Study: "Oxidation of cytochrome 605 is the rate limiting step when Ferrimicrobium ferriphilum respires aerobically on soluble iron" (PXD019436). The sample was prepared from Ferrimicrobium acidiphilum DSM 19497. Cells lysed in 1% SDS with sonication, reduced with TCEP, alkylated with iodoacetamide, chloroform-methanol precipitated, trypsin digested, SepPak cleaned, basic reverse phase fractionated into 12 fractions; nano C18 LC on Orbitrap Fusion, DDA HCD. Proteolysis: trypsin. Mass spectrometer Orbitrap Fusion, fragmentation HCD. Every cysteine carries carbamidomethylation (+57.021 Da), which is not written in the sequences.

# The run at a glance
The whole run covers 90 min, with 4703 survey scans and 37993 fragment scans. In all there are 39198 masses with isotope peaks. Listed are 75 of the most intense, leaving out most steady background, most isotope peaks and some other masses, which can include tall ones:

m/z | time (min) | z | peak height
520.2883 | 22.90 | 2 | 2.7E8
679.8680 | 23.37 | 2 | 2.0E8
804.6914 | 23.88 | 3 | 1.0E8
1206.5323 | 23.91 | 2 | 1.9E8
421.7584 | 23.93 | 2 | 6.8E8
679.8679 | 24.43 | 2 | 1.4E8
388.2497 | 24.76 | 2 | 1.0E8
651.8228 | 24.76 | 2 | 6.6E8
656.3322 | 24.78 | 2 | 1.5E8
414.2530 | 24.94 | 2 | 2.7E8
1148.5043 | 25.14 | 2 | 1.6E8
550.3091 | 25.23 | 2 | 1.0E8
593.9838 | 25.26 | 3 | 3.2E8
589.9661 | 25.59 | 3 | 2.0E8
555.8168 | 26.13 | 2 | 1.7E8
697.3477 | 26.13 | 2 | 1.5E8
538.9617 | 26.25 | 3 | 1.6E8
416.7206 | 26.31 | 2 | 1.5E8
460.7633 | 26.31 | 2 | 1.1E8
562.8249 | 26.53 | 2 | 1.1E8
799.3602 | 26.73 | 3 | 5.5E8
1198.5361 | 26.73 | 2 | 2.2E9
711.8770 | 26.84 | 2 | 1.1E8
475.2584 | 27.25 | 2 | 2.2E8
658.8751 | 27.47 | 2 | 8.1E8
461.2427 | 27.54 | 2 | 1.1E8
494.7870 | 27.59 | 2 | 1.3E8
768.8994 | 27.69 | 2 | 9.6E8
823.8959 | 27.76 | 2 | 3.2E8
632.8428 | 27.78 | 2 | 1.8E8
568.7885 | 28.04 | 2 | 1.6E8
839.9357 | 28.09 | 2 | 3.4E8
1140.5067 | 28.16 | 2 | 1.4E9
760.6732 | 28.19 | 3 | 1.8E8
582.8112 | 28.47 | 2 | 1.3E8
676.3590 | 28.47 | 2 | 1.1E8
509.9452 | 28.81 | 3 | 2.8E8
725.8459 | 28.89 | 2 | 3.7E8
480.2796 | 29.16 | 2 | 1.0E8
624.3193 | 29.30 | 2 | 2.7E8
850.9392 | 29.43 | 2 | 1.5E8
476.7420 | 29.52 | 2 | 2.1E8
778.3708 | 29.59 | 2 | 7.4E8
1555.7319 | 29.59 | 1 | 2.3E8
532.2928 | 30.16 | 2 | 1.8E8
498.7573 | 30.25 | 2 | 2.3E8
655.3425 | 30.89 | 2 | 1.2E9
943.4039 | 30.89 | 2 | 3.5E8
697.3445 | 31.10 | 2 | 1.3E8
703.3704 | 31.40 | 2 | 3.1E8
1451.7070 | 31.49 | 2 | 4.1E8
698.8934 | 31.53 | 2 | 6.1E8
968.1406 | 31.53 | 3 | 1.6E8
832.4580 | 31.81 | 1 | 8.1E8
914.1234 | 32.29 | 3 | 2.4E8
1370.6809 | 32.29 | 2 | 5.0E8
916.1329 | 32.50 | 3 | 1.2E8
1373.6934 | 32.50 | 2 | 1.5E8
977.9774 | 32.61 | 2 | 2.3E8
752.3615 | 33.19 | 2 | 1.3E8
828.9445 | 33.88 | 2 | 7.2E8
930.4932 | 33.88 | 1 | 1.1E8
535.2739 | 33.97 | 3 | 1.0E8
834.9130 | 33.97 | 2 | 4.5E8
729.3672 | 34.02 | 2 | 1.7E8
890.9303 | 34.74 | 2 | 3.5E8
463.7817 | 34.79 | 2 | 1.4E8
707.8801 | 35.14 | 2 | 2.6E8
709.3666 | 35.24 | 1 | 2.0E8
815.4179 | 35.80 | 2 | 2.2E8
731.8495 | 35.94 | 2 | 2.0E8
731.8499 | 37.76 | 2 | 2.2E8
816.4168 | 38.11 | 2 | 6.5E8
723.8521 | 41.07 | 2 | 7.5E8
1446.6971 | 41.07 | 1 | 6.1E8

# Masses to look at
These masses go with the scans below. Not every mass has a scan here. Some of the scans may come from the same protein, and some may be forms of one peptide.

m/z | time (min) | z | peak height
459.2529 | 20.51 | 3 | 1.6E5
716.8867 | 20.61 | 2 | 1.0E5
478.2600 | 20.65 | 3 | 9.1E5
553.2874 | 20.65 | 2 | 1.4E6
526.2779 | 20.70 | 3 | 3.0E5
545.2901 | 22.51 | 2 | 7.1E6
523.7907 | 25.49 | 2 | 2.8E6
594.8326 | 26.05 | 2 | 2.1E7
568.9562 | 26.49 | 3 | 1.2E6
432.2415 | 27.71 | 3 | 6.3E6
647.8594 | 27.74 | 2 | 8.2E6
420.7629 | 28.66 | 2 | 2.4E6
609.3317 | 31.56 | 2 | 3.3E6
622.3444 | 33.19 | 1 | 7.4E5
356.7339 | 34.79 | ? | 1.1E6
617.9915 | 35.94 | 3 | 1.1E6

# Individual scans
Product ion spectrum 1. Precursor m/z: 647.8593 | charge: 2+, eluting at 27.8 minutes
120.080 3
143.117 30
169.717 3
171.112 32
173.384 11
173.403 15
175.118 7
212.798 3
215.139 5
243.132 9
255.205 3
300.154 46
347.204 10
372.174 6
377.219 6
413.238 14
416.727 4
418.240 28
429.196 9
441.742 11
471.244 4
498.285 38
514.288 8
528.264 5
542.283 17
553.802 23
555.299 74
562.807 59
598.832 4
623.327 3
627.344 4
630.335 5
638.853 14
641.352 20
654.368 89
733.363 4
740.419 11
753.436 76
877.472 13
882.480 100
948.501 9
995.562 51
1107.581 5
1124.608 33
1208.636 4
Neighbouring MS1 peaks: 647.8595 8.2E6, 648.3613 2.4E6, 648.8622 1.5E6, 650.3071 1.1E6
First choice: GIELEVVHAATR
ID confidence: confident
Alternative assignments: none found
Peak annotations: 143.12 (a2), 171.11 (b2), 175.12 (y1), 215.14 (IE-CO internal), 243.13 (IE internal), 300.15 (b3), 347.20 (y3), 372.17 (ELE internal), 377.22 (y7++), 413.24 (b4), 418.24 (y4), 441.74 (y8++), 471.24 (ELEV internal), 498.29 (y9++), 514.29 (a5), 542.28 (b5), 553.80 (y10-H2O++), 555.30 (y5), 562.81 (y10++), 638.85 (prec-H2O++), 641.35 (b6), 654.37 (y6), 740.42 (b7), 753.44 (y7), 877.47 (b8), 882.48 (y8), 995.56 (y9), 1107.58 (y10-NH3), 1124.61 (y10)

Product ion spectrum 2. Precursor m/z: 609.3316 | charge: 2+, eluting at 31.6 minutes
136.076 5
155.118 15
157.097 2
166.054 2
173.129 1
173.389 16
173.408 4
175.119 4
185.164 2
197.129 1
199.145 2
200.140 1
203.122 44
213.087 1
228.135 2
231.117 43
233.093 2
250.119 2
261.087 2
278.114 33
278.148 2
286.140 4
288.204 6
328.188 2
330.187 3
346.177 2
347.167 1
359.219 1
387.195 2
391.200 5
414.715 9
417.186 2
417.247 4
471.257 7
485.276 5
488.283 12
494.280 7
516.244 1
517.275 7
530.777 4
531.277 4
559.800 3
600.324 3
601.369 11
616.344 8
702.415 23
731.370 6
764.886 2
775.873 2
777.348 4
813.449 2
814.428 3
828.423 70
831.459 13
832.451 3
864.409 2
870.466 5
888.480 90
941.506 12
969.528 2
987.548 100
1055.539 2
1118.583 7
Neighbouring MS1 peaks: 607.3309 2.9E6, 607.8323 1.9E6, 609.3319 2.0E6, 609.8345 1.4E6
First choice: VMVGETLAEIR
ID confidence: confident
Alternative assignments: none found
Peak annotations: 157.10 (VG internal), 175.12 (y1), 203.12 (a2), 231.12 (b2), 286.14 (VGE internal), 288.20 (y2), 330.19 (b3), 417.25 (y3), 471.26 (y4-NH3), 485.28 (y9-H2O++), 488.28 (y4), 494.28 (y9++), 559.80 (y10++), 600.32 (prec-H2O++), 601.37 (y5), 702.42 (y6), 813.45 (y7-H2O), 814.43 (y7-NH3), 831.46 (y7), 870.47 (y8-H2O), 888.48 (y8), 987.55 (y9), 1118.58 (y10)

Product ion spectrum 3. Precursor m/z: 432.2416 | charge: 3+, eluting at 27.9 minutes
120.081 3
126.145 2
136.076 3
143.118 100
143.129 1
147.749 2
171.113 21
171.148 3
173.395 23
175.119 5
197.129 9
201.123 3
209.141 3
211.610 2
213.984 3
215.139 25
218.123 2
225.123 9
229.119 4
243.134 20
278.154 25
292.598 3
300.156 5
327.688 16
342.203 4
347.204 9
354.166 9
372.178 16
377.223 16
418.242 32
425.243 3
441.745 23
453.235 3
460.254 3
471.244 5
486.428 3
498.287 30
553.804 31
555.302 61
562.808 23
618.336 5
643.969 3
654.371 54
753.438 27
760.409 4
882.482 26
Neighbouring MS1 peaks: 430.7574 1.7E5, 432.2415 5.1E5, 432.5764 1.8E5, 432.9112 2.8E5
Same neutral mass as scan 1, in a different charge state and at about the same time. Recurring here: that scan's y5, y6, y7, y7++, y8, y8++, y9++ and y10++.
First choice: GIELEVVHAATR
ID confidence: confident
Alternative assignments: none found
Peak annotations: 143.12 (a2), 171.11 (b2), 175.12 (y1), 201.12 (EV-CO internal), 215.14 (IE-CO internal), 225.12 (IE-H2O internal), 229.12 (EV internal), 243.13 (IE internal), 278.15 (y5++), 300.16 (b3), 327.69 (y6++), 342.20 (LEV internal), 347.20 (y3), 354.17 (ELE-H2O internal), 372.18 (ELE internal), 377.22 (y7++), 418.24 (y4), 441.75 (y8++), 471.24 (ELEV internal), 498.29 (y9++), 553.80 (y10-H2O++), 555.30 (y5), 562.81 (y10++), 654.37 (y6), 753.44 (y7), 882.48 (y8)

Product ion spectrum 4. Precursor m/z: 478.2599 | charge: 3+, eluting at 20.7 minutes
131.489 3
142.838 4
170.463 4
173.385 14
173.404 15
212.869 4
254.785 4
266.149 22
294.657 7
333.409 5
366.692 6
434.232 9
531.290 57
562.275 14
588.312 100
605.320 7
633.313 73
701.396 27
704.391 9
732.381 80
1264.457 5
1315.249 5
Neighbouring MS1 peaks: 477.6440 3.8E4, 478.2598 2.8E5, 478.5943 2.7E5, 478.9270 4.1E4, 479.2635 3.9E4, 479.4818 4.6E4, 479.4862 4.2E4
First choice: GGHPAAAAVIGPTTGR
ID confidence: probable
Alternative assignments: none found
Peak annotations: 266.15 (y5++), 294.66 (y6++), 366.69 (b9++), 531.29 (y5), 562.28 (b7), 588.31 (y6), 605.32 (a8), 633.31 (b8), 701.40 (y7), 732.38 (b9)

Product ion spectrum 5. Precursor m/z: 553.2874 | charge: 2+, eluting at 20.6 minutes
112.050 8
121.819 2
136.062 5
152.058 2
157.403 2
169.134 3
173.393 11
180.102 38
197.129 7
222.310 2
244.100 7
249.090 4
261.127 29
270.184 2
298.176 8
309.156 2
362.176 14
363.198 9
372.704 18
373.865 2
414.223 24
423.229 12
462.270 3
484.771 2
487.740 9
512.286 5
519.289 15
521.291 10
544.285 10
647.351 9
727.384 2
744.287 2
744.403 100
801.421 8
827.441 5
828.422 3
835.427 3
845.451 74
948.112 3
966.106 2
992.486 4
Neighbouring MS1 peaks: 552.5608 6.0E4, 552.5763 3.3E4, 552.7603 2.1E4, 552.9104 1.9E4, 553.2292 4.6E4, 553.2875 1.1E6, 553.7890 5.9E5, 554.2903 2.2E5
First choice: LM[Oxidation]TPQGVSTR
ID confidence: confident
Alternative assignments: none found
Peak annotations: 197.13 (b2-CH4SO), 249.09 (M[Oxidation]T internal), 261.13 (b2), 298.18 (b3-CH4SO), 362.18 (b3), 363.20 (y3), 372.70 (y7++), 414.22 (y8-H2O++), 423.23 (y8++), 462.27 (y4), 487.74 (y9-H2O++), 519.29 (y5), 521.29 (prec-CH4SO++), 544.29 (prec-H2O++), 647.35 (y6), 744.40 (y7), 827.44 (y8-H2O), 828.42 (y8-NH3), 845.45 (y8), 992.49 (y9)

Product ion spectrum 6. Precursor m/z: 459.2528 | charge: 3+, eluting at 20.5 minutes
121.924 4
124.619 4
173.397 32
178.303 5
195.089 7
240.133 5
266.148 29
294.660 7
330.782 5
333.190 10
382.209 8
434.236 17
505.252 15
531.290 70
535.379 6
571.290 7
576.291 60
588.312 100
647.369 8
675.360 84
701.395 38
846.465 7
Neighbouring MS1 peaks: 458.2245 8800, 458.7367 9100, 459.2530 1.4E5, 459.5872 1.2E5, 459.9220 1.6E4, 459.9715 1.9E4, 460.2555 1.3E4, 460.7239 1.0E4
Compared with scan 4, this peptide measures about 57.02 Da lighter. Shared peaks include scan 4's y5, y5++, y6, y6++ and y7. Moved by the same mass: scan 4's b7 to 505.25 (b6 here), b8 to 576.29 (b7 here), b9 to 675.36 (b8 here).
First choice: GHPAAAAVIGPTTGR
ID confidence: confident
Alternative assignments: none found
Peak annotations: 195.09 (b2), 240.13 (PAA internal), 266.15 (y5++), 294.66 (y6++), 333.19 (y3), 382.21 (PAAAA internal), 434.24 (y4), 505.25 (b6), 531.29 (y5), 571.29 (y6-NH3), 576.29 (b7), 588.31 (y6), 647.37 (a8), 675.36 (b8), 701.40 (y7)

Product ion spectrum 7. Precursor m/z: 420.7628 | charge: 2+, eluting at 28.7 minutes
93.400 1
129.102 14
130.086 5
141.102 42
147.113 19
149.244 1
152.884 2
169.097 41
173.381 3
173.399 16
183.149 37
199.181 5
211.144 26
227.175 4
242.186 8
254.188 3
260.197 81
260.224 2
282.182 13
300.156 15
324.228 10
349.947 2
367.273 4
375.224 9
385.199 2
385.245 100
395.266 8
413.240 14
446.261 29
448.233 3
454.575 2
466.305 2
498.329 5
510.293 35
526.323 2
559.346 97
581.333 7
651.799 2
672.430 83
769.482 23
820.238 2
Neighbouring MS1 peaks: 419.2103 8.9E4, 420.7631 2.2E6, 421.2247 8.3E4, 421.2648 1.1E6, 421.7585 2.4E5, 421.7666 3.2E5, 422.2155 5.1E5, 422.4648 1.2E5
First choice: APILADLK
ID confidence: confident
Alternative assignments: none found
Peak annotations: 129.10 (y1-H2O), 130.09 (y1-NH3), 141.10 (a2), 147.11 (y1), 169.10 (b2), 183.15 (PI-CO internal), 199.18 (IL-CO internal), 211.14 (PI internal), 227.18 (IL internal), 242.19 (y2-H2O), 254.19 (a3), 260.20 (y2), 282.18 (b3), 300.16 (LAD internal), 324.23 (PIL internal), 367.27 (a4), 375.22 (y3), 385.25 (y7++), 395.27 (b4), 413.24 (ILAD internal), 446.26 (y4), 466.31 (b5), 510.29 (PILAD internal), 559.35 (y5), 581.33 (b6), 672.43 (y6), 769.48 (y7)

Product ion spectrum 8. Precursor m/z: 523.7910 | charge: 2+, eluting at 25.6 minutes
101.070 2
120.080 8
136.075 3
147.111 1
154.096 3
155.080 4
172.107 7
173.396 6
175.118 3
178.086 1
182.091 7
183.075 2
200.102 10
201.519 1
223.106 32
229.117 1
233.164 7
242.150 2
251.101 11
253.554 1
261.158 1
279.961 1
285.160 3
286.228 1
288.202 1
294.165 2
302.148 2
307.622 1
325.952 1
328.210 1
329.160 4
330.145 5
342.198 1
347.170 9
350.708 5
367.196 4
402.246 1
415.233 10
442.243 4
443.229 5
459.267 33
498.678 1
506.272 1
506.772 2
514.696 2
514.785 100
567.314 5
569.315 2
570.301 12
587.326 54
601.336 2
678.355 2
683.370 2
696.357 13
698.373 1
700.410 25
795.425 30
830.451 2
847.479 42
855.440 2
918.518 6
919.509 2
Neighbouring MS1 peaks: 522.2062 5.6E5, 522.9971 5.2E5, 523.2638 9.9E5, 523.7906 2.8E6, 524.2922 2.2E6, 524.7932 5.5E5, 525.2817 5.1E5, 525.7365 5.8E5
First choice: QAFIQGNLR
ID confidence: confident
Alternative assignments: none found
Peak annotations: 101.07 (a1), 120.08 (imm(F)), 172.11 (a2), 175.12 (y1), 182.09 (b2-H2O), 183.08 (b2-NH3), 200.10 (b2), 233.16 (FI-CO internal), 242.15 (IQ internal), 261.16 (FI internal), 288.20 (y2), 294.17 (y5++), 329.16 (b3-H2O), 330.15 (b3-NH3), 342.20 (y6-NH3++), 347.17 (b3), 350.71 (y6++), 402.25 (y3), 442.24 (b4-H2O), 443.23 (b4-NH3), 459.27 (y4), 514.79 (prec-H2O++), 570.30 (b5-H2O), 587.33 (y5), 700.41 (y6), 830.45 (y7-NH3), 847.48 (y7), 855.44 (b8-NH3), 918.52 (y8)
Likely co-fragmented peptide: SYVESIGYK, 2+, precursor 523.26. Ions: 147.11 (y1), 251.10 (b2), 367.20 (y3), 567.31 (y5), 696.36 (y6), 795.43 (y7)

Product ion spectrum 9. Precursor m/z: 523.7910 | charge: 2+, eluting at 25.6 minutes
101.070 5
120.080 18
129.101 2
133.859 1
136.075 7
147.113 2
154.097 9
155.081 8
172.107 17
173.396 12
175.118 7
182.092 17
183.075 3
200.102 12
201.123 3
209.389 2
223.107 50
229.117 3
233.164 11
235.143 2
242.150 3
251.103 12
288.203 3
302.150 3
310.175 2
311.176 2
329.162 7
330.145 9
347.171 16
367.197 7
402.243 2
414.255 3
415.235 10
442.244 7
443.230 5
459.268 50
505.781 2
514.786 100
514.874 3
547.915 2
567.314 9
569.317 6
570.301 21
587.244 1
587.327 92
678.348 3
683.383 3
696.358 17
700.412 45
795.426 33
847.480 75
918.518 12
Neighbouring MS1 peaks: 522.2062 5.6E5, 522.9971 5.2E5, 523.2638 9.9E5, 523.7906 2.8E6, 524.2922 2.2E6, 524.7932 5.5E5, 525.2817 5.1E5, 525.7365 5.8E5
The same precursor as scan 8 and at about the same time. Shared peaks include scan 8's y1, y2, y3, y4, y5, y6, y7 and y8.
First choice: QAFIQGNLR
ID confidence: confident
Alternative assignments: none found
Peak annotations: 101.07 (a1), 120.08 (imm(F)), 172.11 (a2), 175.12 (y1), 182.09 (b2-H2O), 183.08 (b2-NH3), 200.10 (b2), 242.15 (IQ internal), 288.20 (y2), 329.16 (b3-H2O), 330.15 (b3-NH3), 347.17 (b3), 402.24 (y3), 442.24 (b4-H2O), 443.23 (b4-NH3), 459.27 (y4), 514.79 (prec-H2O++), 570.30 (b5-H2O), 587.33 (y5), 683.38 (y6-NH3), 700.41 (y6), 847.48 (y7), 918.52 (y8)
Likely co-fragmented peptide: SYVESIGYK, 2+, precursor 523.26. Ions: 147.11 (y1), 251.10 (b2), 310.18 (y2), 367.20 (y3), 567.31 (y5), 696.36 (y6), 795.43 (y7)

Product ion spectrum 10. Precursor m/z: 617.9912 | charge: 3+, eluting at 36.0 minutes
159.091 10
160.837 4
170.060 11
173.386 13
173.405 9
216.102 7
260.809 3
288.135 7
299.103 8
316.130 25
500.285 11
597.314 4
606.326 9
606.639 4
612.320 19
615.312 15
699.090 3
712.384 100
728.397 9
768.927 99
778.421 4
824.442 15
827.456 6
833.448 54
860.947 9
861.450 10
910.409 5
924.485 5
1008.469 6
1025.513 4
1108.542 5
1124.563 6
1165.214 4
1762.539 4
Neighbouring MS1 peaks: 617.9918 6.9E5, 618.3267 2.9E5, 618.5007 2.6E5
First choice: WQ[Deamidated]LPDRVEVIDEVPR
ID confidence: confident
Alternative assignments: none found
Peak annotations: 159.09 (imm(W)), 288.14 (a2), 299.10 (b2-NH3), 316.13 (b2), 500.29 (y4), 612.32 (prec-NH3+++), 615.31 (y5), 712.38 (y12++), 728.40 (y6), 768.93 (y13++), 824.44 (y14-H2O++), 833.45 (y14++), 1025.51 (b8)

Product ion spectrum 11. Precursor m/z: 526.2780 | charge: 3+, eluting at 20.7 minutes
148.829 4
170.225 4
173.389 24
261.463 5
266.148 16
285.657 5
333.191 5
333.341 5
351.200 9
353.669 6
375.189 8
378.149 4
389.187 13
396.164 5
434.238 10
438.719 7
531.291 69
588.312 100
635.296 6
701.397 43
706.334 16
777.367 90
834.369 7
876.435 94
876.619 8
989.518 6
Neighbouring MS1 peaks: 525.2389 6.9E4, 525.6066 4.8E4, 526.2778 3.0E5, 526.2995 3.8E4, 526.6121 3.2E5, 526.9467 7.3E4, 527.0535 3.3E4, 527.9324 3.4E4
Compared with scan 4, the neutral mass is about 144.05 Da heavier. The peaks in common include that scan's y5, y5++, y6 and y7. Moved by the same mass, divided by the ion's charge: scan 4's b7 to 706.33 (b9 here), b8 to 777.37 (b10 here), b9 to 876.44 (b11 here), b9++ to 438.72 (b11++ here).
First choice: SGGGHPAAAAVIGPTTGR
ID confidence: confident
Alternative assignments: none found
Peak annotations: 266.15 (y5++), 285.66 (y6-H2O++), 333.19 (y3), 351.20 (y7++), 353.67 (b9++), 378.15 (b5-H2O), 389.19 (b10++), 396.16 (b5), 434.24 (y4), 438.72 (b11++), 531.29 (y5), 588.31 (y6), 635.30 (b8), 701.40 (y7), 706.33 (b9), 777.37 (b10), 876.44 (b11), 989.52 (b12)

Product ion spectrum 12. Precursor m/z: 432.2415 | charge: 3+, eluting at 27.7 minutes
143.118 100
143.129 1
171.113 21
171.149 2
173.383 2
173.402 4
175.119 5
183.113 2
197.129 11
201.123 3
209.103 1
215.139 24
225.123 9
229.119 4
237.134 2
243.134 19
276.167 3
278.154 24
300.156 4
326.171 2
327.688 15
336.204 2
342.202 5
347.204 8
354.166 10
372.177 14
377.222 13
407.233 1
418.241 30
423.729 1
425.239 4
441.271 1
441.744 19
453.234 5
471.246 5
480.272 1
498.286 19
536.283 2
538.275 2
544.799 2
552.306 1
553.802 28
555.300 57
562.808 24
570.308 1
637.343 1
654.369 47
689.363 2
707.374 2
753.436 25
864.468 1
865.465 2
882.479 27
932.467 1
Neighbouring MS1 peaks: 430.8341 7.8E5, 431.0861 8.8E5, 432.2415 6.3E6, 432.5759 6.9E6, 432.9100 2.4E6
The same precursor as scan 3 and at about the same time. The peaks in common include that scan's y6, y6++, y7, y7++, y8, y8++, y9++ and y10++.
First choice: GIELEVVHAATR
ID confidence: confident
Alternative assignments: none found
Peak annotations: 143.12 (a2), 171.11 (b2), 175.12 (y1), 201.12 (EV-CO internal), 209.10 (HA internal), 215.14 (IE-CO internal), 225.12 (IE-H2O internal), 229.12 (EV internal), 237.13 (VH internal), 243.13 (IE internal), 276.17 (y2), 278.15 (y5++), 300.16 (b3), 327.69 (y6++), 336.20 (VVH internal), 342.20 (LEV internal), 347.20 (y3), 354.17 (ELE-H2O internal), 372.18 (ELE internal), 377.22 (y7++), 418.24 (y4), 441.27 (LEVV internal), 441.74 (y8++), 471.25 (ELEV internal), 498.29 (y9++), 538.28 (y5-NH3), 553.80 (y10-H2O++), 555.30 (y5), 562.81 (y10++), 637.34 (y6-NH3), 654.37 (y6), 753.44 (y7), 864.47 (y8-H2O), 882.48 (y8)

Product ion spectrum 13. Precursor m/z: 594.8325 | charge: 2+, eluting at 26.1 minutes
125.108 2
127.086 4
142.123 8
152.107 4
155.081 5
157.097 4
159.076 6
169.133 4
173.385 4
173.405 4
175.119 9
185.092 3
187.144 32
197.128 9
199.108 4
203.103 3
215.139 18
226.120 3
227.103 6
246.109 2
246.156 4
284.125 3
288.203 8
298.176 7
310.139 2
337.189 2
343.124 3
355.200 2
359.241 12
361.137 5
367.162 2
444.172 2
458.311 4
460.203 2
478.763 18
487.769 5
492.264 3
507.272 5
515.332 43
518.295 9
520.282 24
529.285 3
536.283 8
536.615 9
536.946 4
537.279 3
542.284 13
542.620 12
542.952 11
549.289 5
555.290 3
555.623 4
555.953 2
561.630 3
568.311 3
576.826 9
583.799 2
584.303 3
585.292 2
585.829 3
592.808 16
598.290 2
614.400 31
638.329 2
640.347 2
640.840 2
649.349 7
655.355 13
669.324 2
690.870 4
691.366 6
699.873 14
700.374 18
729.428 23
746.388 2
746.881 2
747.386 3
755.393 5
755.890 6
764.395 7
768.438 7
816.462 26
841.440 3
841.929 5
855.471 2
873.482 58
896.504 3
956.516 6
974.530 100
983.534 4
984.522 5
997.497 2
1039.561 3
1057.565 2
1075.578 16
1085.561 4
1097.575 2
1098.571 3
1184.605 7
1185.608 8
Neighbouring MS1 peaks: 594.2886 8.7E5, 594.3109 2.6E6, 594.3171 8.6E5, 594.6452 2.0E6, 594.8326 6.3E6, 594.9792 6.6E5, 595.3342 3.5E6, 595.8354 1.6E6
First choice: LTTGSN[Deamidated]VGVLAR
ID confidence: confident
Alternative assignments: none found
Peak annotations: 157.10 (VG internal), 159.08 (TG internal), 175.12 (y1), 185.09 (TT-H2O internal), 187.14 (a2), 197.13 (b2-H2O), 203.10 (TT internal), 215.14 (b2), 246.11 (TGS internal), 246.16 (y2), 298.18 (b3-H2O), 355.20 (b4-H2O), 359.24 (y3), 361.14 (TGSN[Deamidated] internal), 458.31 (y4), 478.76 (y10-H2O++), 487.77 (y10++), 515.33 (y5), 529.29 (y11-H2O++), 585.83 (prec-H2O++), 614.40 (y6), 729.43 (y7), 816.46 (y8), 855.47 (y9-H2O), 873.48 (y9), 956.52 (y10-H2O), 974.53 (y10), 1057.57 (y11-H2O), 1075.58 (y11)

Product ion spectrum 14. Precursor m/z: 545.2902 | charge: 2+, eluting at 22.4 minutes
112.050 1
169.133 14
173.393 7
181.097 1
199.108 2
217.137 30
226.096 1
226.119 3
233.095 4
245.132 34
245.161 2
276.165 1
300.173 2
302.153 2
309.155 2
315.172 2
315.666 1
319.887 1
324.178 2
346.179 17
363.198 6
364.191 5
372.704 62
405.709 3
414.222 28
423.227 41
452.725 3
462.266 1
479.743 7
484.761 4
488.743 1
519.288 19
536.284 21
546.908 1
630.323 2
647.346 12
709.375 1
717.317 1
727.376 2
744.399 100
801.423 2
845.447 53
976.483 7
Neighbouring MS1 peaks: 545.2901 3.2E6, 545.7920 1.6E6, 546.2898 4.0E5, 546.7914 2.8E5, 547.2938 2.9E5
Relative to scan 5, the neutral mass is about 15.99 Da lighter. The peaks in common include scan 5's y3, y4, y5, y6, y7, y7++, y8 and y8++. Moved by the same mass: that scan's b2 to 245.13, b3 to 346.18, y9 to 976.48.
First choice: LMTPQGVSTR
ID confidence: confident
Alternative assignments: none found
Peak annotations: 181.10 (TP-H2O internal), 199.11 (TP internal), 217.14 (a2), 226.12 (PQ internal), 233.10 (MT internal), 245.13 (b2), 276.17 (y2), 315.17 (y6-H2O++), 315.67 (y6-NH3++), 324.18 (y6++), 346.18 (b3), 363.20 (y3), 364.19 (y7-NH3++), 372.70 (y7++), 414.22 (y8-H2O++), 423.23 (y8++), 462.27 (y4), 479.74 (y9-H2O++), 488.74 (y9++), 519.29 (y5), 536.28 (prec-H2O++), 630.32 (y6-NH3), 647.35 (y6), 709.38 (b7-H2O), 727.38 (b7), 744.40 (y7), 845.45 (y8), 976.48 (y9)

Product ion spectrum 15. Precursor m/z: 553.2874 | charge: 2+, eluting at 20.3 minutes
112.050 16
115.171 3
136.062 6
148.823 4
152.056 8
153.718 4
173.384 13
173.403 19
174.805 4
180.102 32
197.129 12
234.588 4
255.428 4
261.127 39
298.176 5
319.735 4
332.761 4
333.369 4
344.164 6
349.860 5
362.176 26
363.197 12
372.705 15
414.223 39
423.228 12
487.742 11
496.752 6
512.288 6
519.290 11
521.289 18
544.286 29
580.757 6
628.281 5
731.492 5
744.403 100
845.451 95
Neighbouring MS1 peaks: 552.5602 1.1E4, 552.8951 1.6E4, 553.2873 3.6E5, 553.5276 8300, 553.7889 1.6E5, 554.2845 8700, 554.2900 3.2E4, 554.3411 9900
The same precursor as scan 5 and at about the same time. The peaks in common include that scan's b2, b3, y3, y5, y7, y7++, y8 and y8++.
First choice: LM[Oxidation]TPQGVSTR
ID confidence: confident
Alternative assignments: none found
Peak annotations: 197.13 (b2-CH4SO), 261.13 (b2), 298.18 (b3-CH4SO), 344.16 (b3-H2O), 362.18 (b3), 363.20 (y3), 372.71 (y7++), 414.22 (y8-H2O++), 423.23 (y8++), 487.74 (y9-H2O++), 496.75 (y9++), 519.29 (y5), 521.29 (prec-CH4SO++), 544.29 (prec-H2O++), 744.40 (y7), 845.45 (y8)

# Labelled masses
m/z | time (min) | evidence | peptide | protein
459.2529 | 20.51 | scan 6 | GHPAAAAVIGPTTGR | Lipoprotein LpqB (A0A0D8FST7)
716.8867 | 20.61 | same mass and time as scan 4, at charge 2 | GGHPAAAAVIGPTTGR | Lipoprotein LpqB (A0A0D8FST7)
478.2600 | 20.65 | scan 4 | GGHPAAAAVIGPTTGR | Lipoprotein LpqB (A0A0D8FST7)
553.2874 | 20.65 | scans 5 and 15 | LM[Oxidation]TPQGVSTR | Lipoprotein LpqB (A0A0D8FST7)
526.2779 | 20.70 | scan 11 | SGGGHPAAAAVIGPTTGR | Lipoprotein LpqB (A0A0D8FST7)
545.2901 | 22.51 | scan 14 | LMTPQGVSTR | Lipoprotein LpqB (A0A0D8FST7)
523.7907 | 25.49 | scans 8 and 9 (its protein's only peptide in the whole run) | QAFIQGNLR | hrdB (rests on one peptide)
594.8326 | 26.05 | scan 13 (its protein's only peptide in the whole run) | LTTGSN[Deamidated]VGVLAR | nuoJ (rests on one peptide)
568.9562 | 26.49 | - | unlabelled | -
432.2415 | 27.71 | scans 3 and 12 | GIELEVVHAATR | carB
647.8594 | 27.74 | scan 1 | GIELEVVHAATR | carB
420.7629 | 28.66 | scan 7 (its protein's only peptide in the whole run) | APILADLK | Uncharacterized protein (A0A0D8FWZ2) (rests on one peptide)
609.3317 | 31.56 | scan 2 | VMVGETLAEIR | carB
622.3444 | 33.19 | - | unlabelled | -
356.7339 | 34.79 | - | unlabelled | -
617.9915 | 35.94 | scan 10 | WQ[Deamidated]LPDRVEVIDEVPR | Long-chain-fatty-acid--CoA ligase (A0A0D8FY06)

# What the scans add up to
- Scans 1, 2, 3 and 12: 2 peptides of Carbamoyl phosphate synthase large chain (carB, A0A0D8FSU5). These scans cover residues 449-460 and 881-891 of its 1100 residues.
- Scans 4, 5, 6, 11, 14 and 15: 4 peptides of Lipoprotein LpqB (FEAC_19450, A0A0D8FST7). These scans cover residues 76-85 and 248-265 of its 380 residues.